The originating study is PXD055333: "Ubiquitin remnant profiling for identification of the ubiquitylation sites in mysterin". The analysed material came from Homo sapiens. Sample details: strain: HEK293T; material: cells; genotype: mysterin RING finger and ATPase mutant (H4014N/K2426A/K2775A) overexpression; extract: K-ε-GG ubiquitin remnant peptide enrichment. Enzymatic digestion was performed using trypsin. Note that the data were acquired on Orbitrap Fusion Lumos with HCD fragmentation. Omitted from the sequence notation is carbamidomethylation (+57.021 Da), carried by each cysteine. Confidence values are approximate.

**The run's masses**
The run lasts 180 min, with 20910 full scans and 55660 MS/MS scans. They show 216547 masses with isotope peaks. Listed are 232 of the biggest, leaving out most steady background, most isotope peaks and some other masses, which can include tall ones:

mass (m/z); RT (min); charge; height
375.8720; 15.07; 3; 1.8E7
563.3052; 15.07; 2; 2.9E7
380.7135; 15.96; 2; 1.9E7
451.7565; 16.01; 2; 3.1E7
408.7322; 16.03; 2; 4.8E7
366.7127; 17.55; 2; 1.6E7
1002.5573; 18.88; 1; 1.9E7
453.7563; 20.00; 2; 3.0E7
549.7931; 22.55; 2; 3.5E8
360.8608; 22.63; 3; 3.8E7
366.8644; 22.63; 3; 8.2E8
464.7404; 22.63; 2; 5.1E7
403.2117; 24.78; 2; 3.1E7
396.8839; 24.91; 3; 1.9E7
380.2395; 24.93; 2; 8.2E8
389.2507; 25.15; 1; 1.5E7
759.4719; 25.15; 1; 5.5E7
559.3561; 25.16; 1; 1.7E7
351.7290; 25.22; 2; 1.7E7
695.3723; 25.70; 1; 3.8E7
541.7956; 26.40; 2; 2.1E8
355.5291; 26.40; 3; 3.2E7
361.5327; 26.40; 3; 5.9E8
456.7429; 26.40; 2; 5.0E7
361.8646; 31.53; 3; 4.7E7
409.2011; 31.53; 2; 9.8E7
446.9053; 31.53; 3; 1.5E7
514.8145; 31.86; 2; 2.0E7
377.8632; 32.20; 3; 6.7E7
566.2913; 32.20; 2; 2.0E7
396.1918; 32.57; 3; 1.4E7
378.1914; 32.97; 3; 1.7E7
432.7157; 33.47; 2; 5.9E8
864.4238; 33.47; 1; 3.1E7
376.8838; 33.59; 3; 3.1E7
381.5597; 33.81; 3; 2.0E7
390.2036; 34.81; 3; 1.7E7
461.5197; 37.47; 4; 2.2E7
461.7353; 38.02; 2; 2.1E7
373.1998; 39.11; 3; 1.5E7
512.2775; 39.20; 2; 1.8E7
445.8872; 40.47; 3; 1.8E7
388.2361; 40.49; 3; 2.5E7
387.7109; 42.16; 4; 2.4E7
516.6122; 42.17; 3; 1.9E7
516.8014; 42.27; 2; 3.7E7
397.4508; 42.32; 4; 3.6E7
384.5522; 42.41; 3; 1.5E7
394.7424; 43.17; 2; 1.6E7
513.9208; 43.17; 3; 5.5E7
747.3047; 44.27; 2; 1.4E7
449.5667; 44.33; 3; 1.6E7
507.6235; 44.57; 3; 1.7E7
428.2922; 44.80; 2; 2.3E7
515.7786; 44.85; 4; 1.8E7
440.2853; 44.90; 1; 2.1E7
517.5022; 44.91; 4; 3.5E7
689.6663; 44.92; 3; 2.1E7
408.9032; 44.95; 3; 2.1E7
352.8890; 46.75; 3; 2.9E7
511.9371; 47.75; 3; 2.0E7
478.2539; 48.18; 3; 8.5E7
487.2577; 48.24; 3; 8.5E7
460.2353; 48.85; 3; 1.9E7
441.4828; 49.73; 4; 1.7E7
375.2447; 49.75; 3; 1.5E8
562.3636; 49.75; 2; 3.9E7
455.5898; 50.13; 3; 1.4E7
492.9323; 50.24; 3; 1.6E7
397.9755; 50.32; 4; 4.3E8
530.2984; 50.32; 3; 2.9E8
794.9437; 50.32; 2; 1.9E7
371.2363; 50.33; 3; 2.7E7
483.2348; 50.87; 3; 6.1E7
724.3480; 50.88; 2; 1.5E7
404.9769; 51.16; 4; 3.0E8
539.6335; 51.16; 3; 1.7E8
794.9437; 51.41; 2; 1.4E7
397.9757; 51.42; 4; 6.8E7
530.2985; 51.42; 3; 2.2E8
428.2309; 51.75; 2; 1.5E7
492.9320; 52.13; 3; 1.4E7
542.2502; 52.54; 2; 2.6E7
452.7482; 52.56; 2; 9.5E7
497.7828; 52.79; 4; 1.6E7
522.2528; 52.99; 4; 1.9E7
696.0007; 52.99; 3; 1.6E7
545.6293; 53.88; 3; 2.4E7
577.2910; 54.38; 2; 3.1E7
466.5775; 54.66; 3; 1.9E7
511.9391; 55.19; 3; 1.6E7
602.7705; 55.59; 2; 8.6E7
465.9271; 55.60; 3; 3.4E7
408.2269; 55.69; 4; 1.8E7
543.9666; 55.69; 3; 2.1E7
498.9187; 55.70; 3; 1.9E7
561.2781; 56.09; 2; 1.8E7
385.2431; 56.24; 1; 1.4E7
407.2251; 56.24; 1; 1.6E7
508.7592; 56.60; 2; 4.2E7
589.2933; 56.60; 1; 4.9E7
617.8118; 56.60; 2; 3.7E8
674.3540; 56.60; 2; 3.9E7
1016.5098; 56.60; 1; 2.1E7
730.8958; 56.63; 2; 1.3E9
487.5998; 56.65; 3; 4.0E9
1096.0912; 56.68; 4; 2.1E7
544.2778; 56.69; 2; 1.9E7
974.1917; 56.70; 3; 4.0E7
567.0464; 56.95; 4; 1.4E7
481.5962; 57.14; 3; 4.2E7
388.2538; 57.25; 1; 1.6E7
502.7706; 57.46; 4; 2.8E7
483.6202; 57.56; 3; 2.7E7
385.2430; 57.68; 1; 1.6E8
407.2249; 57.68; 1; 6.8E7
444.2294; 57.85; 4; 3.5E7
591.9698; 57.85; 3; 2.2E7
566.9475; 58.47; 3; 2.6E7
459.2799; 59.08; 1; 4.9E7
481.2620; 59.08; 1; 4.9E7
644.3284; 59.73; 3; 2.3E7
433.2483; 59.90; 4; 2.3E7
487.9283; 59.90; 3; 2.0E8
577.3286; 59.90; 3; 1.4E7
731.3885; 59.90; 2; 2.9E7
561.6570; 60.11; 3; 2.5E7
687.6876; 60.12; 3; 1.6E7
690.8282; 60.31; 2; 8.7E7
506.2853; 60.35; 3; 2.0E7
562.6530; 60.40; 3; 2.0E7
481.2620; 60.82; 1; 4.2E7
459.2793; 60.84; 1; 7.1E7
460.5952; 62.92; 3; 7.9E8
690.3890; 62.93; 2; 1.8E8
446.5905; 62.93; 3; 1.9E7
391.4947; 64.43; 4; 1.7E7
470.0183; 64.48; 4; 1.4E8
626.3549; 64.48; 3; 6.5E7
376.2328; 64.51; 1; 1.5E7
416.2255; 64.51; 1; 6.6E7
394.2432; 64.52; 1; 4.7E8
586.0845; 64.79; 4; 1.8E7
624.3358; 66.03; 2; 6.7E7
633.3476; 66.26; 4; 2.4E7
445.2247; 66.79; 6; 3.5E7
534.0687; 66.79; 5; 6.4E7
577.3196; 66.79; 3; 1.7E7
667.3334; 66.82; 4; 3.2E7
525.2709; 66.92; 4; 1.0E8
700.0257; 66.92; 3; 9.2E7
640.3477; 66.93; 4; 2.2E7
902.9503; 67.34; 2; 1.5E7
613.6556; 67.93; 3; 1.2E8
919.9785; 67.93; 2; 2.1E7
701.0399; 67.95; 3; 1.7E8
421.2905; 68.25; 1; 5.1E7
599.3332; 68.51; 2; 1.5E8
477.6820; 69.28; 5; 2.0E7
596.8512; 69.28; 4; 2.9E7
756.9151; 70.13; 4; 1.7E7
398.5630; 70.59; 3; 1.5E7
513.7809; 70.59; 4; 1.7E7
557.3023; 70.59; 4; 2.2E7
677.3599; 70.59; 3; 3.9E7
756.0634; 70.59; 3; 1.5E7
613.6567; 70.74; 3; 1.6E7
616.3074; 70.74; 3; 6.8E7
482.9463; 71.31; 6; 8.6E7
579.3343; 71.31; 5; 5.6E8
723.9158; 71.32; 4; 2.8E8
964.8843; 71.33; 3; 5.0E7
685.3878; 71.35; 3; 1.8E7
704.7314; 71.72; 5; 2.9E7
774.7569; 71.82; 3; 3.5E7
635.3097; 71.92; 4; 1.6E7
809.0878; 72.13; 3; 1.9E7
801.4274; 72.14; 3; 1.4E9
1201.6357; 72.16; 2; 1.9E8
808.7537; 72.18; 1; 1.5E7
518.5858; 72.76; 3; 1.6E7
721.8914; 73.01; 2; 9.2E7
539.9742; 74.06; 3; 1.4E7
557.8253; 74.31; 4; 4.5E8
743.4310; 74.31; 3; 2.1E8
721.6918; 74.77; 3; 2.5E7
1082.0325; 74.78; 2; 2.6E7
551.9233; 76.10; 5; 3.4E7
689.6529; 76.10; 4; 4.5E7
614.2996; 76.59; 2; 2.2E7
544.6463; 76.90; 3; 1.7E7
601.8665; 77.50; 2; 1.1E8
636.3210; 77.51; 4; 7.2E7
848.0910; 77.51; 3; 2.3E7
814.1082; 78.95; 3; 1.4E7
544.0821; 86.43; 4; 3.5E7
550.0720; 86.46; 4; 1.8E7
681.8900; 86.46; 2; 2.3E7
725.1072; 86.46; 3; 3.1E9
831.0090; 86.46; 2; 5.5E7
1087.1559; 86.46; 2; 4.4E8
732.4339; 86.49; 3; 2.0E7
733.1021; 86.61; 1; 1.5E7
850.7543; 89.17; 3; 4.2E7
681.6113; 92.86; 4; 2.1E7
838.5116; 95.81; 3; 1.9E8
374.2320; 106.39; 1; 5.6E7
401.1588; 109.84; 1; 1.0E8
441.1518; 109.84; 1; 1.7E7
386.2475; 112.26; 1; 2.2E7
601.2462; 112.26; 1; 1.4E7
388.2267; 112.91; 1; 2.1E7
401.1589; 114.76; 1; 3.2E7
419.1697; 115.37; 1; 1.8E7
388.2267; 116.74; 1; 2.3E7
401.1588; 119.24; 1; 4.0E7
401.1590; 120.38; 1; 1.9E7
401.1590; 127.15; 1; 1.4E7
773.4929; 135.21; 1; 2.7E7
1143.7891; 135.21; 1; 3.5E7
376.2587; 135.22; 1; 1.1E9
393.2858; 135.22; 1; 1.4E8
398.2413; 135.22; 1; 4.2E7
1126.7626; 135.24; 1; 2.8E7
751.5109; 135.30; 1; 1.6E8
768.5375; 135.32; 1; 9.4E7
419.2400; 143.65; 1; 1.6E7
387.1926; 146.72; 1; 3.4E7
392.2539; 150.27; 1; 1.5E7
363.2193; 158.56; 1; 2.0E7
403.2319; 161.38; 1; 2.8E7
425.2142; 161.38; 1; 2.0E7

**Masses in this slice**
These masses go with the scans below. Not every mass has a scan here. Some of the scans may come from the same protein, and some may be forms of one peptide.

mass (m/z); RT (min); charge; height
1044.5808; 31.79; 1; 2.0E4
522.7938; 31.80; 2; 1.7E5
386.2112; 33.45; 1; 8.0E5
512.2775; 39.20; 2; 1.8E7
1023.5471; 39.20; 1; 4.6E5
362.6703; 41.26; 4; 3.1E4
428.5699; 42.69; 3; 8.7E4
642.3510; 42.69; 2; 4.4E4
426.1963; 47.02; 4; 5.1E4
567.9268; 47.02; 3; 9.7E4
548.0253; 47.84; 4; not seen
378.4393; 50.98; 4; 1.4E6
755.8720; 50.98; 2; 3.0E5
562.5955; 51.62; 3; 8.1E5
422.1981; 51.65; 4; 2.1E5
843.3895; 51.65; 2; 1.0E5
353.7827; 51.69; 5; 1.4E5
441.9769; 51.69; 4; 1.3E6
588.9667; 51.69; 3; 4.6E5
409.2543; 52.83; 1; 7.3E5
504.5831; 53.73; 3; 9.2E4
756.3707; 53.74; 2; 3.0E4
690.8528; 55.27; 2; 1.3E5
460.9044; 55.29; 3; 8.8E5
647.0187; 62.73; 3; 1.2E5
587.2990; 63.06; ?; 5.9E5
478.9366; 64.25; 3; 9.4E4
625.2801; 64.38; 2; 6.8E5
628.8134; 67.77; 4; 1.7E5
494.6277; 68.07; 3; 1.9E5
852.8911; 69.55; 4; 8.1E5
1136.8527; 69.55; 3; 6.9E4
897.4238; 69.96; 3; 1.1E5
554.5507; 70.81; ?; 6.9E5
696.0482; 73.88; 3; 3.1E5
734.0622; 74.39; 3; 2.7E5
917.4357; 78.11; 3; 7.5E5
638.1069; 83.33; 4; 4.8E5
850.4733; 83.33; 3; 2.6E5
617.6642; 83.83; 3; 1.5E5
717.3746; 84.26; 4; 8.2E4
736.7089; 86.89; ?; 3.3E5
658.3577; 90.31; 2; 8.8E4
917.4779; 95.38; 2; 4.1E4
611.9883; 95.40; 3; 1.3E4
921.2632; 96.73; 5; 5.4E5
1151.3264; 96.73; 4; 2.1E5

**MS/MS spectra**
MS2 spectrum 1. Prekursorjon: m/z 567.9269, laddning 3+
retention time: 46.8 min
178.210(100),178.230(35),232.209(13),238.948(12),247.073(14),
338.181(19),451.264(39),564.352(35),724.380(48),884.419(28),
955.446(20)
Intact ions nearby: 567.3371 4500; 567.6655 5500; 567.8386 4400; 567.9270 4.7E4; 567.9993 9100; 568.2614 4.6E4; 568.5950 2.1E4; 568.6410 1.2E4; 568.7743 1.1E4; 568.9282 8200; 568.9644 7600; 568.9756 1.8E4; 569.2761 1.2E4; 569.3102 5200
Best match: HGK(gg)YM(ox)ACCLLYR (99%)
Fragment ions:
y5: 724.380
y3: 451.264
y4: 564.352
y6: 884.419
y7: 955.446
y2: 338.181

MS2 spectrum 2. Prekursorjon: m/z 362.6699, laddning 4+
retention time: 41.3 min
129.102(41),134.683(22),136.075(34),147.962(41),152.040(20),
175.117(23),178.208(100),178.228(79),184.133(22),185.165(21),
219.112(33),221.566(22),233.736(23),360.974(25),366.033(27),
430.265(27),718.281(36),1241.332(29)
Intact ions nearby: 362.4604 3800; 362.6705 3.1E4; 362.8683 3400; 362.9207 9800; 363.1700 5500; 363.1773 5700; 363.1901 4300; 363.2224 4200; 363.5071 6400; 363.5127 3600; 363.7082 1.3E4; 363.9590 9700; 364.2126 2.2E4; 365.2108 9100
Best match: unassigned

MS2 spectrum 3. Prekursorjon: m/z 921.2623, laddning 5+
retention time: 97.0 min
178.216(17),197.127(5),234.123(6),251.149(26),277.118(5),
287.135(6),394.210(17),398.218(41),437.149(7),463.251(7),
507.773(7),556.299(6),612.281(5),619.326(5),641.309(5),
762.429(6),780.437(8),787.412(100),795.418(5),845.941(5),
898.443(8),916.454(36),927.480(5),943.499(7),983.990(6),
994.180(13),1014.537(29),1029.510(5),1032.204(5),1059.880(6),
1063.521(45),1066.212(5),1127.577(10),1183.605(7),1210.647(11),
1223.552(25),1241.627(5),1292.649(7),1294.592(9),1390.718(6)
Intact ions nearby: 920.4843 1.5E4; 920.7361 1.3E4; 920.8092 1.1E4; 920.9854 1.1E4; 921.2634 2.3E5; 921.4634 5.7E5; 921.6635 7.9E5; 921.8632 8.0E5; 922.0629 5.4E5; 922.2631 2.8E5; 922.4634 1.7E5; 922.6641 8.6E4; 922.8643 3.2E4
Best match: IHFPLATYAPVISAEK(gg)AYHEQLSVAEITNACFEPANQMVK (90%)
Fragment ions:
y7: 787.412
y9: 1063.521
b3: 398.218
y8: 916.454
b9: 1014.537
b2: 251.149
y10: 1223.552
y7++: 394.210
b26+++: 994.180
b11: 1210.647
y11: 1294.592
b7: 780.437
y8-H2O: 898.443
internal-CFE: 437.149
b9++: 507.773
b8-H2O++: 463.251
b8: 943.499
b24++: 1390.718
b10++: 556.299
b7-H2O: 762.429
internal-TNA: 287.135
internal-PV: 197.127
internal-FE: 277.118
y10++: 612.281
b24+++: 927.480
y5: 619.326
internal-PANQMV: 641.309

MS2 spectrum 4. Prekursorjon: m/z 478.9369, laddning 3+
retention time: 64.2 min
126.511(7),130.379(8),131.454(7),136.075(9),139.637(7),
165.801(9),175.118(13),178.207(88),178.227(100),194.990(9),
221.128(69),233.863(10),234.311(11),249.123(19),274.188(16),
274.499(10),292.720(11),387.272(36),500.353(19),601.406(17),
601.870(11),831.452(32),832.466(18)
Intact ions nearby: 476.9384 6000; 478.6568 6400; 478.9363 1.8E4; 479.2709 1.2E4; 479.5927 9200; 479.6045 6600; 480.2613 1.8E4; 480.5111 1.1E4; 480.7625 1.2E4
Best match: TFIK(gg)DDTLLVR (99%)
Fragment ions:
a2: 221.128
y3: 387.272
y7: 831.452
y4: 500.353
b2: 249.123
y5: 601.406
y2: 274.188
y1: 175.118

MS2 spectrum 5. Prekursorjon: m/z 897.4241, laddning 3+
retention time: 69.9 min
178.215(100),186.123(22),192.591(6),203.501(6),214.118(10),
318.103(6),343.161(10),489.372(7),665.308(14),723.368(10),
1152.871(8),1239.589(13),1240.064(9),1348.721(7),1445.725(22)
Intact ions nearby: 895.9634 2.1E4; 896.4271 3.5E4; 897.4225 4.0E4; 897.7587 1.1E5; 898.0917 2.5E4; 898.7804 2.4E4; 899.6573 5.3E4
Best match: NVESIAEQMENPDLK(gg)NVGSSTGEK (60%)
Fragment ions:
y13: 1445.725
a2: 186.123
y7: 665.308
b2: 214.118
y13++: 723.368
b3: 343.161

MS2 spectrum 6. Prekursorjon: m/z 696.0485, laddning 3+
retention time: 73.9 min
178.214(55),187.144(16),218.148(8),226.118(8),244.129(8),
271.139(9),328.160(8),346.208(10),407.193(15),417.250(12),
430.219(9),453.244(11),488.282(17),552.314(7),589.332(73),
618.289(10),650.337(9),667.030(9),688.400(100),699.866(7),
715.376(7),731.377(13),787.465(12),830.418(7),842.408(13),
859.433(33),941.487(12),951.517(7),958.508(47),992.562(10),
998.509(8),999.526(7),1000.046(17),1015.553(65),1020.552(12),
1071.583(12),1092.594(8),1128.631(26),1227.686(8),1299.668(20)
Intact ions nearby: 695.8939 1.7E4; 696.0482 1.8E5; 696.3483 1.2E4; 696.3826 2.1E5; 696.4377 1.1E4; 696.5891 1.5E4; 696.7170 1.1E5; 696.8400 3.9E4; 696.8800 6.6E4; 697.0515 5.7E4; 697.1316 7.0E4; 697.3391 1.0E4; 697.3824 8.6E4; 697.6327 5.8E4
Best match: DKYPNLQVIGGNVVTAAQAK (99%)
Fragment ions:
y7: 688.400
y6: 589.332
y11: 1015.553
b8: 958.508
b7: 859.433
y12: 1128.631
b12: 1299.668
y5: 488.282
b3: 407.193
b7-NH3: 842.408
b6: 731.377
y4: 417.250
b9: 1071.583
y8: 787.465
internal-PNLQ: 453.244
y3: 346.208
b5: 618.289
internal-GNV: 271.139
b7++: 430.219
b12++: 650.337
b2: 244.129
b2-H2O: 226.118
y2: 218.148
internal-GGNV: 328.160
b13++: 699.866
internal-PNLQV: 552.314

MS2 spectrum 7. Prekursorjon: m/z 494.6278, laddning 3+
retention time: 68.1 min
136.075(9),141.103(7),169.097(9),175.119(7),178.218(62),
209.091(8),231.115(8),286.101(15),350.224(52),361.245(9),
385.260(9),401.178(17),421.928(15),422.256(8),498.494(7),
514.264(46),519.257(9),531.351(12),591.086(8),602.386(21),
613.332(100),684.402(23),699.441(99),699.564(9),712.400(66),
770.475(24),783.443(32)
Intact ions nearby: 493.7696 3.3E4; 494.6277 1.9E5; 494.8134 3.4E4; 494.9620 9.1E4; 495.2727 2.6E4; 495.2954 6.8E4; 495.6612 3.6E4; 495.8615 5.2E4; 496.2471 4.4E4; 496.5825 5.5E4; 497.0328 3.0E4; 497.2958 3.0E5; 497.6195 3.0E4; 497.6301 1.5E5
Best match: REDLVVAPAGITLK (99%)
Fragment ions:
b5: 613.332
y7: 699.441
b6: 712.400
y7++: 350.224
b4: 514.264
b7: 783.443
y8: 770.475
a6: 684.402
y6: 602.386
b3: 401.178
y5: 531.351
y3: 361.245
internal-AP: 169.097
internal-AP-CO: 141.103

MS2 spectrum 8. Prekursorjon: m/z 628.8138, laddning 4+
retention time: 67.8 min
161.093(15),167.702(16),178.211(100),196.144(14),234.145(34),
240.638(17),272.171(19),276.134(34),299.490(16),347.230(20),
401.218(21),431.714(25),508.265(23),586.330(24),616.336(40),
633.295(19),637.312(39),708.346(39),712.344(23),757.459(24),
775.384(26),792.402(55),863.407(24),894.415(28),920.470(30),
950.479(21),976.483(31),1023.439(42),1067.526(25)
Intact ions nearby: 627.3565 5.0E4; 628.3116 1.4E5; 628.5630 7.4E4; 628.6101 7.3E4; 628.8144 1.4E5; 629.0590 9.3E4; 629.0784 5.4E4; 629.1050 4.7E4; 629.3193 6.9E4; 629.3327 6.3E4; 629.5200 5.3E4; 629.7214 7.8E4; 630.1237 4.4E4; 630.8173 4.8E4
Best match: (pyro)-QLFHPEQLITGK(gg)EDAANNYAR (90%)
Fragment ions:
y9: 1023.439
y6: 708.346
y5: 637.312
b8: 976.483
y8: 894.415
b7: 863.407
y12++: 712.344
internal-TGK(gg): 401.218
y10++: 633.295

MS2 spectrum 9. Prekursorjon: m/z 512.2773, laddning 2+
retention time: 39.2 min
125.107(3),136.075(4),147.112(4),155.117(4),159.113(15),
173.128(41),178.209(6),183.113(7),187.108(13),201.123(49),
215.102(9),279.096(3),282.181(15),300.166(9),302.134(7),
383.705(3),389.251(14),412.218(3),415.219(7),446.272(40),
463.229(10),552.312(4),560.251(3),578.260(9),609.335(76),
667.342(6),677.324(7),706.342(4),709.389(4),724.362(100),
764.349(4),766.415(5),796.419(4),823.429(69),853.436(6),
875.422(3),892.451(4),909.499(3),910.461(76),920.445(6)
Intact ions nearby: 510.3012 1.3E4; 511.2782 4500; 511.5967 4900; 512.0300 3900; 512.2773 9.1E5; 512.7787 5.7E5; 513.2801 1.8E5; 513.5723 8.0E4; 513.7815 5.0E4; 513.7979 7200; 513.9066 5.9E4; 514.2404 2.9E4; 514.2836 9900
Best match: LSVDYGK(gg)K (95%)
Fragment ions:
y5: 724.362
y7: 910.461
y4: 609.335
y6: 823.429
b2: 201.123
a2: 173.128
y3: 446.272
internal-SV-CO: 159.113
b3-H2O: 282.181
y2: 389.251
internal-SV: 187.108
internal-YGK(gg): 463.229
internal-DYGK(gg): 578.260
internal-VD: 215.102
internal-GK(gg): 300.166
internal-SVD: 302.134
b2-H2O: 183.113
b4: 415.219
Imm-Y: 136.075
y1: 147.112
y7-H2O: 892.451
internal-DY: 279.096
y6++: 412.218

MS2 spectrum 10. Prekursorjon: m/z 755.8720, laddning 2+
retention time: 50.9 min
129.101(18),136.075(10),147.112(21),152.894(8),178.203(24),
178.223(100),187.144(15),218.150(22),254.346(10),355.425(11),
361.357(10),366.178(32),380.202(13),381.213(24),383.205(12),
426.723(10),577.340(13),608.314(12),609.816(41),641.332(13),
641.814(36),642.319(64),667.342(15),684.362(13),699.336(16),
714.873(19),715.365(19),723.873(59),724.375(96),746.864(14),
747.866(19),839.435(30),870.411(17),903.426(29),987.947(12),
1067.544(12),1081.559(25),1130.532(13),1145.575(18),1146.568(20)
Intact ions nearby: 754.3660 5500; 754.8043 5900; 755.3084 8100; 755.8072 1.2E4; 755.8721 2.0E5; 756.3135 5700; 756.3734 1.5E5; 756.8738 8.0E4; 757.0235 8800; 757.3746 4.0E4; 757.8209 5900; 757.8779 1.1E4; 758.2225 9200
Best match: LDHK(gg)FDLM(ox)YAK (99%)
Fragment ions:
parent-CH4SO++ M+1: 724.375
parent-CH4SO++: 723.873
y9-CH4SO++: 609.816
y9++: 641.814
b3: 366.178
y7-CH4SO: 839.435
y7: 903.426
y3: 381.213
y2: 218.150
y1: 147.112
y8: 1145.575
y1-H2O: 129.101
b6: 870.411
y10++: 699.336
parent-H2O++: 746.864
b8: 1130.532
y5: 641.332
b4: 608.314
Imm-Y: 136.075

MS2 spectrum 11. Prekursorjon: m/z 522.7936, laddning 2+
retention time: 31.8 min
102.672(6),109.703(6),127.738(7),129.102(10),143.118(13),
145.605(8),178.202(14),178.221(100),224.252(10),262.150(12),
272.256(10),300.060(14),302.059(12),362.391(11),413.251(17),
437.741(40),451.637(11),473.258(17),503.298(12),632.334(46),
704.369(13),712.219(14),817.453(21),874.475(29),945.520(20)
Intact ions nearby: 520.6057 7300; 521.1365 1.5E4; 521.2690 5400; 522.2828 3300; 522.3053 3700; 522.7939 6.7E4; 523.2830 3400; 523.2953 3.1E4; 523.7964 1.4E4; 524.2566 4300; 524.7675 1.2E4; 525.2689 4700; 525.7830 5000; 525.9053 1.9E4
Best match: VAK(gg)EQISR (99%)
Fragment ions:
y5: 632.334
y6++: 437.741
y6: 874.475
y7: 945.520
b3: 413.251
y7++: 473.258
a2: 143.118
y2: 262.150
y4: 503.298

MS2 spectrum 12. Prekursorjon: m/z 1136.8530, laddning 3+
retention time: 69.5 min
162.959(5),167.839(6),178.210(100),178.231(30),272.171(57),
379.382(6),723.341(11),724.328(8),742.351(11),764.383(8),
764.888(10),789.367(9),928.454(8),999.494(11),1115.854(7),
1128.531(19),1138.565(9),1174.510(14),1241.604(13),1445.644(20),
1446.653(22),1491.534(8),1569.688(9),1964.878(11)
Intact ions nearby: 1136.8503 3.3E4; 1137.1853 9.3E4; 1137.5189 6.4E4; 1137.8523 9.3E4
Best match: AYHEQLSVAEITNACFEPANQM(ox)VK(gg)CDPR (90%)
Fragment ions:
y2: 272.171
y11 M+1: 1446.653
y11: 1445.644
b10: 1128.531
b11: 1241.604
b9: 999.494
y11++: 723.341
b6: 742.351
b14++ M+1: 764.888
y5: 789.367
b6-H2O: 724.328
b8: 928.454
b14++: 764.383

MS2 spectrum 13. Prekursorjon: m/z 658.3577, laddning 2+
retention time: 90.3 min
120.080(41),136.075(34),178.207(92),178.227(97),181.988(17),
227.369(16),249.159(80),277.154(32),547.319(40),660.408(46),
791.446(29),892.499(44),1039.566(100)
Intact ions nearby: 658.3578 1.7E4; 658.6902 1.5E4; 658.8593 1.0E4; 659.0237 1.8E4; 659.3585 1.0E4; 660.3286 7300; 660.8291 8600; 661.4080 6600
Best match: YIFTMLSTLAR (99%)
Fragment ions:
y9: 1039.566
a2: 249.159
y6: 660.408
y8: 892.499
Imm-F: 120.080
y5: 547.319
Imm-Y: 136.075
b2: 277.154
y7: 791.446

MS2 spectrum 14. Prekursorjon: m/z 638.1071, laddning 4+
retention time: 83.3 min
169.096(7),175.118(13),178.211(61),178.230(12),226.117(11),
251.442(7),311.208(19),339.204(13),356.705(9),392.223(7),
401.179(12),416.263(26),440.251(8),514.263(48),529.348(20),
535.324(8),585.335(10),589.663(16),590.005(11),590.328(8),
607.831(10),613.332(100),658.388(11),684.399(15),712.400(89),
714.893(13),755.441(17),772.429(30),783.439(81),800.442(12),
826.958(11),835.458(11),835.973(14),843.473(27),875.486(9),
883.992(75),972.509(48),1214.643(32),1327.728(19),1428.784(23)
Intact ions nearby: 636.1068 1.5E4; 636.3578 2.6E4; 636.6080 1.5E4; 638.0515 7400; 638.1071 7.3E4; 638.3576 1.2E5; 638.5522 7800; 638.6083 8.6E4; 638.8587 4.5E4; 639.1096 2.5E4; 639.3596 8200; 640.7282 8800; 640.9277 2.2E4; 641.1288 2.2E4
Relative to scan 7, this peptide measures about 1067.54 Da heavier. Recurring here: that scan's b3, b4, b5, b6 and b7. Moved by the same mass, divided by the ion's charge: scan 7's y3 to 1428.784 (y11 here), y7++ to 883.992 (y15++ here).
Best match: REDLVVAPAGITLK(gg)EANEILQR (99%)
Fragment ions:
b5: 613.332
b6: 712.400
b7: 783.439
y15++: 883.992
y8: 972.509
b4: 514.263
y9: 1214.643
y6: 772.429
y7: 843.473
y3: 416.263
y11: 1428.784
y4: 529.348
y10: 1327.728
a7: 755.441
y15+++: 589.663
internal-VAPA: 339.204
y1: 175.118
y11++: 714.893
b3: 401.179
internal-PAG: 226.117
y14-NH3++: 826.958
y14++: 835.458
y5: 658.388
y9++: 607.831
a5: 585.335
y15-NH3++: 875.486
b6++: 356.705
internal-PAGIT: 440.251
internal-AP: 169.096
b7++: 392.223

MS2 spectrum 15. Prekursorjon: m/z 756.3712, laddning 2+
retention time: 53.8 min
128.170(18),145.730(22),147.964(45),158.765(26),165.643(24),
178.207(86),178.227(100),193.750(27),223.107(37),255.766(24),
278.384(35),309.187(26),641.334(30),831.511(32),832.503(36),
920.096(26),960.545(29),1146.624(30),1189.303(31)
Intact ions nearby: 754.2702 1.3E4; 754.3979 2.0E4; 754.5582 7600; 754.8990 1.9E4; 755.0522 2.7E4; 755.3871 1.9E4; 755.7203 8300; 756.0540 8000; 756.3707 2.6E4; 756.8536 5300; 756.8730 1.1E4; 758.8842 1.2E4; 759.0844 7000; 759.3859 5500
Best match: SYDDAESLK(gg)TLR (90%)
Fragment ions:
a2: 223.107
y6: 831.511
y9: 1146.624
y7: 960.545

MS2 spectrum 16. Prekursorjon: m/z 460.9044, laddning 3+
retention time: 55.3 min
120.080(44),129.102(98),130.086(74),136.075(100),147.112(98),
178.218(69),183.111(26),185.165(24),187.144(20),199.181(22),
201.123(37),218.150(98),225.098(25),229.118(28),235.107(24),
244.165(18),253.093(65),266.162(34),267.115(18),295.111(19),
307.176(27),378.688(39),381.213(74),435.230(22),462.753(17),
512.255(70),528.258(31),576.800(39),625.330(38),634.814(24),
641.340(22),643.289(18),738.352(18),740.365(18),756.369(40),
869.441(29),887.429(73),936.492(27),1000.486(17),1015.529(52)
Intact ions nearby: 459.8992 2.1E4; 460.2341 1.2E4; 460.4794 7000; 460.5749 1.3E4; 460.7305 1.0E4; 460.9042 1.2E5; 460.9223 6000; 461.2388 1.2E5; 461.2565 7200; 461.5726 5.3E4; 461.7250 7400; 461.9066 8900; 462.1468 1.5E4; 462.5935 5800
Against scan 10, the neutral mass is about 130.04 Da lighter. Recurring here: scan 10's y1, y2 and y3. Moved by the same mass, divided by the ion's charge: scan 10's b8 to 1000.486, y8 to 1015.529, y9++ to 576.800.
Best match: LDHKFDLMYAK (99%)
Fragment ions:
Imm-Y: 136.075
y1: 147.112
y2: 218.150
y1-H2O: 129.102
y1-NH3: 130.086
y3: 381.213
y7: 887.429
y4: 512.255
internal-DH: 253.093
y8: 1015.529
Imm-F: 120.080
b6: 756.369
b6++: 378.688
y9++: 576.800
y5: 625.330
a2: 201.123
internal-HK: 266.162
internal-DHKF: 528.258
b7: 869.441
b2: 229.118
internal-DH-CO: 225.098
internal-YA: 235.107
b7++: 435.230
b5: 641.340
internal-MY: 295.111
y6: 740.365
b6-H2O: 738.352
internal-MY-CO: 267.115
b8: 1000.486

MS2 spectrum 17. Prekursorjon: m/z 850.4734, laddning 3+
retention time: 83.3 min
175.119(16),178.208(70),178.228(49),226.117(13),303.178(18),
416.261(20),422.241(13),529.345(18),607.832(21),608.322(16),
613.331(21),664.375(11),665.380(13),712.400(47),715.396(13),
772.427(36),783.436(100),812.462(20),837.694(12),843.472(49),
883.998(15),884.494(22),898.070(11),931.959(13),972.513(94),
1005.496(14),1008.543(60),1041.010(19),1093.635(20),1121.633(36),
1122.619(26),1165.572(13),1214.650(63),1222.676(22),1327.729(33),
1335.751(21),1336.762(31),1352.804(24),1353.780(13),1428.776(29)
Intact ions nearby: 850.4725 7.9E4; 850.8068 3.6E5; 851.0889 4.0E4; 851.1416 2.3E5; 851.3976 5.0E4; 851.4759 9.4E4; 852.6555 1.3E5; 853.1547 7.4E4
Same neutral mass as scan 14, at another charge and at about the same time. Shared peaks include that scan's y6, y7, y8, y9, y9++, y10, y11 and y15++.
Best match: REDLVVAPAGITLK(gg)EANEILQR (99%)
Fragment ions:
b7: 783.436
y8: 972.513
y9: 1214.650
b10: 1008.543
y7: 843.472
b6: 712.400
b11: 1121.633
y6: 772.427
y10: 1327.729
b13 M+1: 1336.762
y11: 1428.776
y15++ M+1: 884.494
b12: 1222.676
b5: 613.331
b13: 1335.751
y9++: 607.832
y3: 416.261
a11: 1093.635
y4: 529.345
y2: 303.178
y1: 175.119
y15++: 883.998
y7++: 422.241
internal-PAG: 226.117
y10++: 664.375

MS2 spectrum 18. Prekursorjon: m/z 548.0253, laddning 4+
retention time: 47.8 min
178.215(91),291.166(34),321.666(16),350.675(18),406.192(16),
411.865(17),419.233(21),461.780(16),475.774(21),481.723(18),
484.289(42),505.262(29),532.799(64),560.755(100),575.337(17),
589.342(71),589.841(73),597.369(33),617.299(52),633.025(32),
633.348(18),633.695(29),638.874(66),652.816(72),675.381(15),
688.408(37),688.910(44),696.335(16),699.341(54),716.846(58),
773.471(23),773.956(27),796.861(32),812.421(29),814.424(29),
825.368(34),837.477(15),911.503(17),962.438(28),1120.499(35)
Best match: K(gg)QLLCGAAIGTHEDDKYR (99%)
Fragment ions:
y9++: 560.755
y11++: 652.816
y13++: 716.846
y10++: 617.299
b3: 484.289
y9: 1120.499
y6: 825.368
b4: 597.369
y14++: 796.861
b6: 814.424
y7: 962.438
y7++: 481.723
y10+++: 411.865
y5: 696.335

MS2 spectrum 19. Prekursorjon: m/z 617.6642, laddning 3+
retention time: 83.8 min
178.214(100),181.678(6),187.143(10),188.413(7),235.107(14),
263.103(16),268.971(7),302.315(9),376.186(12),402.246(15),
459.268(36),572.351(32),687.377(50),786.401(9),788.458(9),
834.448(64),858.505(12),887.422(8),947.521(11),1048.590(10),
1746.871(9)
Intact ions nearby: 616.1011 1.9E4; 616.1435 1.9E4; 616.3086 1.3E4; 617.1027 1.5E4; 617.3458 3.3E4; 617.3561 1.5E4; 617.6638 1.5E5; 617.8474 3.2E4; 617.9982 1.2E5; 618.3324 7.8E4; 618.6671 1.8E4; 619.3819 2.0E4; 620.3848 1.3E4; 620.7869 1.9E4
Best match: QGK(gg)FEVTIFDLGGGIR (90%)
Fragment ions:
y8: 834.448
y7: 687.377
y5: 459.268
y6: 572.351
internal-FD: 263.103
y4: 402.246
internal-FD-CO: 235.107
internal-FEV: 376.186
y9: 947.521
y10: 1048.590
b7-NH3: 887.422

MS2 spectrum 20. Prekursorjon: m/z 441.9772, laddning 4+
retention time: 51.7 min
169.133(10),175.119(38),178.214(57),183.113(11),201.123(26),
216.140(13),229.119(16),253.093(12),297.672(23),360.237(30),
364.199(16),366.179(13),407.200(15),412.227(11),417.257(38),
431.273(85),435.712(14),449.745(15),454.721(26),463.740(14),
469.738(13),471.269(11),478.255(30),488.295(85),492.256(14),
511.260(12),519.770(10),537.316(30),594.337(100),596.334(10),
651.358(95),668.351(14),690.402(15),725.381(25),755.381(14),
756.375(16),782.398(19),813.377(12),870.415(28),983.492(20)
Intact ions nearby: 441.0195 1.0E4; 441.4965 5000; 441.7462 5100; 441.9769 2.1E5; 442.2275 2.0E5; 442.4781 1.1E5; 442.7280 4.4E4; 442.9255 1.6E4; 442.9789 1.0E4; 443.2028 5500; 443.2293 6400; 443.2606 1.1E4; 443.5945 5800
Best match: LDHK(gg)FDLMYAK(gg)R (85%)
Fragment ions:
y4: 651.358
y3: 488.295
y1: 175.119
y2: 417.257
b6: 870.415
a2: 201.123
b7: 983.492
y5: 782.398
b2: 229.119
b6++: 435.712
b7++: 492.256
b5: 755.381
b3: 366.179
internal-DH: 253.093
y3-NH3: 471.269

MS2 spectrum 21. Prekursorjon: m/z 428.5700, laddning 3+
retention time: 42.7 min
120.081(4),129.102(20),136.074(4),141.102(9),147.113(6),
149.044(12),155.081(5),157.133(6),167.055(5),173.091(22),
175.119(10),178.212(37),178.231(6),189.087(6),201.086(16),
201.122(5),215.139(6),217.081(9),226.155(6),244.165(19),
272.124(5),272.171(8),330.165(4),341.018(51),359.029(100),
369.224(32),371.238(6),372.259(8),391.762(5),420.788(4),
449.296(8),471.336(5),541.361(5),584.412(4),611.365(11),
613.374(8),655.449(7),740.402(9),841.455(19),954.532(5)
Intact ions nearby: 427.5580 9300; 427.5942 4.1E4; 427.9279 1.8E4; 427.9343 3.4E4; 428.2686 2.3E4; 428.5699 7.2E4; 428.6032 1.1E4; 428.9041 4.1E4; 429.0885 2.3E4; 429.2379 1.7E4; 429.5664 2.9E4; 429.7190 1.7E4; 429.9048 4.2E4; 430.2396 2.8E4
Best match: LSEITEK(gg)PPR (99%)
Fragment ions:
y3: 369.224
y6: 841.455
y4: 611.365
y1: 175.119
y5: 740.402
y2: 272.171
b2: 201.122
y7: 954.532
b3: 330.165

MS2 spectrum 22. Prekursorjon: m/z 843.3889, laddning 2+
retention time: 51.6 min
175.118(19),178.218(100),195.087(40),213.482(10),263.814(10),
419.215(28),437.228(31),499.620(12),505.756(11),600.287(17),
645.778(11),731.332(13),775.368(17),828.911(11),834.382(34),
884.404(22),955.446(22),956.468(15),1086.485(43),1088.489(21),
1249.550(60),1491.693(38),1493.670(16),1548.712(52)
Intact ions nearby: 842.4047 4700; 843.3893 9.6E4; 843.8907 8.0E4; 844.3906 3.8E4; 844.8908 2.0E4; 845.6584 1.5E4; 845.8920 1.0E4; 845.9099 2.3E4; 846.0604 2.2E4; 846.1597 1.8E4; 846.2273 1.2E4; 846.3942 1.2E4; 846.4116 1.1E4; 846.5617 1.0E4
Best match: HGK(gg)YMACCLLYR (99%)
Fragment ions:
y9: 1249.550
y11: 1548.712
y8: 1086.485
b2: 195.087
y10: 1491.693
parent-H2O++: 834.382
b3: 437.228
b3-H2O: 419.215
y7: 955.446
y6: 884.404
y1: 175.118
b4: 600.287
b5: 731.332

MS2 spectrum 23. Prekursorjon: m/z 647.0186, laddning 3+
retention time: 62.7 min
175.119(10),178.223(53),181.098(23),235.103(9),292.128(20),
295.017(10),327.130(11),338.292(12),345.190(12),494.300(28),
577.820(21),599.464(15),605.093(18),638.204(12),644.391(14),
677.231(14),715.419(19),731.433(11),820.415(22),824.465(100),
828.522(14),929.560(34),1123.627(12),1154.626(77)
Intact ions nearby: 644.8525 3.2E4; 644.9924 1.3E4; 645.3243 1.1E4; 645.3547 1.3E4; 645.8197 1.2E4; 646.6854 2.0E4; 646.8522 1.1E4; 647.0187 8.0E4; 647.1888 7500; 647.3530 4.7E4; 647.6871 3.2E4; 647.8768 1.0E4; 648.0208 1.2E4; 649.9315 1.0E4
Best match: YQPPTVVPGGDLAK(gg)VQR (90%)
Fragment ions:
y15++: 824.465
y10: 1154.626
internal-PPTVV: 494.300
y10++: 577.820
b2: 292.128
y5: 715.419
y4: 644.391
internal-PGGD: 327.130
y1: 175.119

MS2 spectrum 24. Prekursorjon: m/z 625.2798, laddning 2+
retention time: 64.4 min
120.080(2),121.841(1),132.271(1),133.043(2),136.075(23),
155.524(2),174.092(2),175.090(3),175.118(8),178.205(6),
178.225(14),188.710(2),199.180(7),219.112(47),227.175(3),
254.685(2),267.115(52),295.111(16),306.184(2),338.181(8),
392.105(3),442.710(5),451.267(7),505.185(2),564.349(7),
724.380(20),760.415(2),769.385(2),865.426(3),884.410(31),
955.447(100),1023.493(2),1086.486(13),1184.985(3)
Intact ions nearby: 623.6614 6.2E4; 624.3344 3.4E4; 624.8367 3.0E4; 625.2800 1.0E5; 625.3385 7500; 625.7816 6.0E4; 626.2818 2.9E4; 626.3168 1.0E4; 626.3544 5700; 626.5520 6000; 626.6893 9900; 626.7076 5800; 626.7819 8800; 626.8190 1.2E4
Against scan 22, this peptide measures about 436.22 Da lighter. Recurring here: scan 22's y1, y6, y7 and y8. Shifted by that mass: that scan's b5 to 295.111 (b2 here).
Best match: YMACCLLYR (99%)
Fragment ions:
y7: 955.447
a2: 267.115
y6: 884.410
Imm-Y: 136.075
y5: 724.380
b2: 295.111
y8: 1086.486
y2: 338.181
y1: 175.118
internal-LL-CO: 199.180
y4: 564.349
y3: 451.267
y6++: 442.710
internal-LL: 227.175
internal-ACC: 392.105
internal-ACCL: 505.185
Imm-C(cam): 133.043

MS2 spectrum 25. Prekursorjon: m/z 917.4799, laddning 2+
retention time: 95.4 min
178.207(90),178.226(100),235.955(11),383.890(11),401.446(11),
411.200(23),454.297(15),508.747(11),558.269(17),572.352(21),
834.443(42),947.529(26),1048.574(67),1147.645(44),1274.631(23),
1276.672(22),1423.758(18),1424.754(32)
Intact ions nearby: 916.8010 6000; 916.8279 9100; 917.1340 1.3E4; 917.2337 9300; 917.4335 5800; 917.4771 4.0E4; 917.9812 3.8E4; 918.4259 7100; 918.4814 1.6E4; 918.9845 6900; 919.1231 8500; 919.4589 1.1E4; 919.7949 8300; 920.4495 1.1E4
Compared with scan 19, this peptide measures about 17.03 Da lighter. Shared peaks include scan 19's y6, y8, y9 and y10.
Best match: (pyro)-QGK(gg)FEVTIFDLGGGIR (90%)
Fragment ions:
y10: 1048.574
y11: 1147.645
y8: 834.443
y9: 947.529
b3: 411.200
y12: 1276.672
y6: 572.352
y13: 1423.758
b4: 558.269

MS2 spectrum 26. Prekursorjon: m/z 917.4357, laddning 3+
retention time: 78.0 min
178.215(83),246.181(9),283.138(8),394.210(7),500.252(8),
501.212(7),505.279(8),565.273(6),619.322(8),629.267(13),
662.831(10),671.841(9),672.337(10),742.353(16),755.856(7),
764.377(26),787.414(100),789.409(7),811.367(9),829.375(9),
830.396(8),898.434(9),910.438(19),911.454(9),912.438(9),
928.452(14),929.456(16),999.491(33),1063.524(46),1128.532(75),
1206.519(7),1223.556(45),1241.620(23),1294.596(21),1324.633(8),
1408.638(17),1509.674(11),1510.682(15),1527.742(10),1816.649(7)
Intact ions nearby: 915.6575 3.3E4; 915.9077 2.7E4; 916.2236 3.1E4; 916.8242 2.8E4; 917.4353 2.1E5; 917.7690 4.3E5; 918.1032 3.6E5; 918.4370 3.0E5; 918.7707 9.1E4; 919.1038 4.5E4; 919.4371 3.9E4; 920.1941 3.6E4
Against scan 3, this peptide measures about 1851.99 Da lighter. Recurring here: that scan's y5, y7, y7++, y9, y10 and y11.
Best match: AYHEQLSVAEITNACFEPANQMVK (99%)
Fragment ions:
y7: 787.414
b10: 1128.532
y9: 1063.524
y10: 1223.556
b9: 999.491
b14++: 764.377
b11: 1241.620
y11: 1294.596
b8-H2O: 910.438
y12: 1408.638
b6: 742.353
b8 M+1: 929.456
y13 M+1: 1510.682
b8: 928.452
b5: 629.267
y13: 1509.674
b14: 1527.742
b12++ M+1: 672.337
b12-H2O++: 662.831
b12++: 671.841
b7: 829.375
b7-H2O: 811.367
y2: 246.181
b9++: 500.252
y5: 619.322
internal-PAN: 283.138
y4: 505.279
y10-NH3: 1206.519
y7++: 394.210
b4: 501.212
b14-NH3++: 755.856

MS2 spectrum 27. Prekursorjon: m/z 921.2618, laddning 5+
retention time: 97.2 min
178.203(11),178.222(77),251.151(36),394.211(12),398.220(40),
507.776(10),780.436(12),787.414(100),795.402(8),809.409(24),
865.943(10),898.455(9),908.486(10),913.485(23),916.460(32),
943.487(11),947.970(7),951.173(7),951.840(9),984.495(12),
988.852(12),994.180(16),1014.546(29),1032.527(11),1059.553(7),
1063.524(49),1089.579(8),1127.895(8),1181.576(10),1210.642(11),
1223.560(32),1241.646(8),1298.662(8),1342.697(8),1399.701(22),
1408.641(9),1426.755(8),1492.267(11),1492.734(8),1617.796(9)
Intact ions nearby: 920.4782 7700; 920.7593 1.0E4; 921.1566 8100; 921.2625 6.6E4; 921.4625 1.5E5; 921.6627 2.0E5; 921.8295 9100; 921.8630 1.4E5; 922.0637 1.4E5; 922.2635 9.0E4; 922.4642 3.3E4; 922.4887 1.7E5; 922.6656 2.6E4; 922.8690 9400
The same precursor as scan 3 and at about the same time. Shared peaks include that scan's b9, b9++, b26+++, y7, y7++, y8, y9 and y10.
Best match: IHFPLATYAPVISAEK(gg)AYHEQLSVAEITNACFEPANQMVK (90%)
Fragment ions:
y7: 787.414
y9: 1063.524
b3: 398.220
b2: 251.151
y8: 916.460
y10: 1223.560
b9: 1014.546
b26+++: 994.180
y7++: 394.211
b7: 780.436
b9++: 507.776
y21-NH3++: 1181.576
y12: 1408.641
y8-H2O: 898.455
b25+++: 951.173

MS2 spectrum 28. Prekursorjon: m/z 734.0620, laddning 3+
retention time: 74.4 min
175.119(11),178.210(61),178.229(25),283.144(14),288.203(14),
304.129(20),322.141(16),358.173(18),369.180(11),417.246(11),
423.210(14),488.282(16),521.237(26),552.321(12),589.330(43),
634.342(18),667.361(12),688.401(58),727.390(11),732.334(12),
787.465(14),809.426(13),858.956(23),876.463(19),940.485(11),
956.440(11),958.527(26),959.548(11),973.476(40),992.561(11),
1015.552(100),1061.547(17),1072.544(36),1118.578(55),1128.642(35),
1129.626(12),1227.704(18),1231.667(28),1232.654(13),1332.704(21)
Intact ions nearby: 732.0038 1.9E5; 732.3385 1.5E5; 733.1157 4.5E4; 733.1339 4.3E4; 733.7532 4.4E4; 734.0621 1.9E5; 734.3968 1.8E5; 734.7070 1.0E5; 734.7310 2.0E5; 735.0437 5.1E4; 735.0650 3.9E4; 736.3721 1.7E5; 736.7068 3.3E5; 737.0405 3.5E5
Against scan 6, this peptide measures about 114.04 Da heavier. Shared peaks include that scan's y4, y5, y6, y7, y8, y11 and y12. Shifted by that mass: that scan's b2 to 358.173, b3 to 521.237, b5 to 732.334, b7 to 973.476, b8 to 1072.544.
Best match: DK(gg)YPNLQVIGGNVVTAAQAK (99%)
Fragment ions:
y11: 1015.552
y7: 688.401
y6: 589.330
b7: 973.476
b8: 1072.544
y12: 1128.642
b3: 521.237
y10: 958.527
y13: 1227.704
b2: 358.173
y5: 488.282
y8: 787.465
b6++: 423.210
b5: 732.334
b7-NH3: 956.440
y4: 417.246

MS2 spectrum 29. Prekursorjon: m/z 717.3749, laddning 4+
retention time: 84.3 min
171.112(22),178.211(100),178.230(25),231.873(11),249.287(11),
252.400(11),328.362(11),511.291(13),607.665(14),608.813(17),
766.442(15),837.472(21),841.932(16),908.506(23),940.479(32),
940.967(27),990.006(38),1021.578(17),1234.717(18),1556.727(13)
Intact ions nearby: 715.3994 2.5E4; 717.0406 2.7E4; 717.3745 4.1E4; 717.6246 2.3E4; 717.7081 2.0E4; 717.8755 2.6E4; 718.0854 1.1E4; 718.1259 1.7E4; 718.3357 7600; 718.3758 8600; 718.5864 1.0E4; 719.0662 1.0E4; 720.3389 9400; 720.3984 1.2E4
Best match: NSAQGNVYVK(gg)CPSIAAAIAAVNALHGR (60%)
Fragment ions:
y9: 908.506
y8: 837.472
y13: 1234.717
y10: 1021.578
y7: 766.442
y10++: 511.291

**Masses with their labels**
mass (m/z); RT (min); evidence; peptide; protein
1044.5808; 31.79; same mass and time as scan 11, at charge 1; VAK(gg)EQISR; SIRT1
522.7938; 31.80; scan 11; VAK(gg)EQISR; SIRT1
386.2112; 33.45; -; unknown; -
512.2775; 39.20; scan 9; LSVDYGK(gg)K; TUBA1A (or a close relative)
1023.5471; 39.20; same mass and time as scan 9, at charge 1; LSVDYGK(gg)K; TUBA1A (or a close relative)
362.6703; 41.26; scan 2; unknown; -
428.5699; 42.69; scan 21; LSEITEK(gg)PPR; SIRT1
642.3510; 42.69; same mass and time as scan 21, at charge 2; LSEITEK(gg)PPR; SIRT1
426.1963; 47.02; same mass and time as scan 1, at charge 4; HGK(gg)YM(ox)ACCLLYR; TUBA1A (or a close relative)
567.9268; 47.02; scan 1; HGK(gg)YM(ox)ACCLLYR; TUBA1A (or a close relative)
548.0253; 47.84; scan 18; K(gg)QLLCGAAIGTHEDDKYR; IMPDH2
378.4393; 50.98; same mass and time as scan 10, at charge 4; LDHK(gg)FDLM(ox)YAK; TUBA1A (or a close relative)
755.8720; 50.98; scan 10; LDHK(gg)FDLM(ox)YAK; TUBA1A (or a close relative)
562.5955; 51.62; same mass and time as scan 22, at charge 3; HGK(gg)YMACCLLYR; TUBA1A (or a close relative)
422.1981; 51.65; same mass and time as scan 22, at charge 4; HGK(gg)YMACCLLYR; TUBA1A (or a close relative)
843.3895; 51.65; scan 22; HGK(gg)YMACCLLYR; TUBA1A (or a close relative)
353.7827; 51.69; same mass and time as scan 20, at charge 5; LDHK(gg)FDLMYAK(gg)R; TUBA1A (or a close relative)
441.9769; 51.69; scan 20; LDHK(gg)FDLMYAK(gg)R; TUBA1A (or a close relative)
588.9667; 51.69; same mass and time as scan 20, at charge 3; LDHK(gg)FDLMYAK(gg)R; TUBA1A (or a close relative)
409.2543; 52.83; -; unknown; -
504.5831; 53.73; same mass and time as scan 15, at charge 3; SYDDAESLK(gg)TLR; TOP2B
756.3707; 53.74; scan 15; SYDDAESLK(gg)TLR; TOP2B
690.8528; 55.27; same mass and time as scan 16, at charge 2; LDHKFDLMYAK; TUBA1A (or a close relative)
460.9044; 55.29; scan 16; LDHKFDLMYAK; TUBA1A (or a close relative)
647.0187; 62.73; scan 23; YQPPTVVPGGDLAK(gg)VQR; TUBA1A (or a close relative)
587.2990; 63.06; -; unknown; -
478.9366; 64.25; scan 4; TFIK(gg)DDTLLVR; TRAF6
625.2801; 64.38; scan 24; YMACCLLYR; TUBA1A (or a close relative)
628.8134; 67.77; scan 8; (pyro)-QLFHPEQLITGK(gg)EDAANNYAR; TUBA1A (or a close relative)
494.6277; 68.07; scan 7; REDLVVAPAGITLK; IMPDH2
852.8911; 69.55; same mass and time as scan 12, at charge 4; AYHEQLSVAEITNACFEPANQM(ox)VK(gg)CDPR; TUBA1A (or a close relative)
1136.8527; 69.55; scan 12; AYHEQLSVAEITNACFEPANQM(ox)VK(gg)CDPR; TUBA1A (or a close relative)
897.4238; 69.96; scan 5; NVESIAEQMENPDLK(gg)NVGSSTGEK (uncertain); SIRT1, if the peptide is right
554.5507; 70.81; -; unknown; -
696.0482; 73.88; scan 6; DKYPNLQVIGGNVVTAAQAK; IMPDH2
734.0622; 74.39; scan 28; DK(gg)YPNLQVIGGNVVTAAQAK; IMPDH2
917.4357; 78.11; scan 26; AYHEQLSVAEITNACFEPANQMVK; TUBA1A (or a close relative)
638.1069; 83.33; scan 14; REDLVVAPAGITLK(gg)EANEILQR; IMPDH2
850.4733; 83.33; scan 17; REDLVVAPAGITLK(gg)EANEILQR; IMPDH2
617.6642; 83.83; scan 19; QGK(gg)FEVTIFDLGGGIR; ARL13B
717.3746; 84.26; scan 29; NSAQGNVYVK(gg)CPSIAAAIAAVNALHGR (uncertain); RBM39, if the peptide is right
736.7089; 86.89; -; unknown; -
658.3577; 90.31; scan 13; YIFTMLSTLAR; TOP2B
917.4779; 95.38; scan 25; (pyro)-QGK(gg)FEVTIFDLGGGIR; ARL13B
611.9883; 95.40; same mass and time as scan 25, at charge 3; (pyro)-QGK(gg)FEVTIFDLGGGIR; ARL13B
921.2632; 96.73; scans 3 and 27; IHFPLATYAPVISAEK(gg)AYHEQLSVAEITNACFEPANQMVK; TUBA1A (or a close relative)
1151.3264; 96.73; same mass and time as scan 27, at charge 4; IHFPLATYAPVISAEK(gg)AYHEQLSVAEITNACFEPANQMVK; TUBA1A (or a close relative)

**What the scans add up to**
- Scans 1, 3, 8, 9, 10, 12, 16, 20, 22, 23, 24, 26 and 27: 10 peptides of Tubulin alpha-1A chain (TUBA1A, Q71U36). These scans cover residues 85-105, 157-164, 265-320, 357-373 and 391-402 of its 451 residues. Each could also come from a close relative.
- Scans 6, 7, 14, 17, 18 and 28: 4 peptides of Inosine-5'-monophosphate dehydrogenase 2 (IMPDH2, P12268). These scans cover residues 182-203, 242-259 and 292-311 of its 514 residues.
- Scans 11 and 21: 2 peptides of NAD-dependent protein deacetylase sirtuin-1 (SIRT1, Q96EB6). These scans cover residues 507-516 and 628-635 of its 747 residues. Scan 5 may belong here too.
- Scans 13 and 15: 2 peptides of DNA topoisomerase 2-beta (TOP2B, Q02880). These scans cover residues 542-553 and 826-836 of its 1626 residues.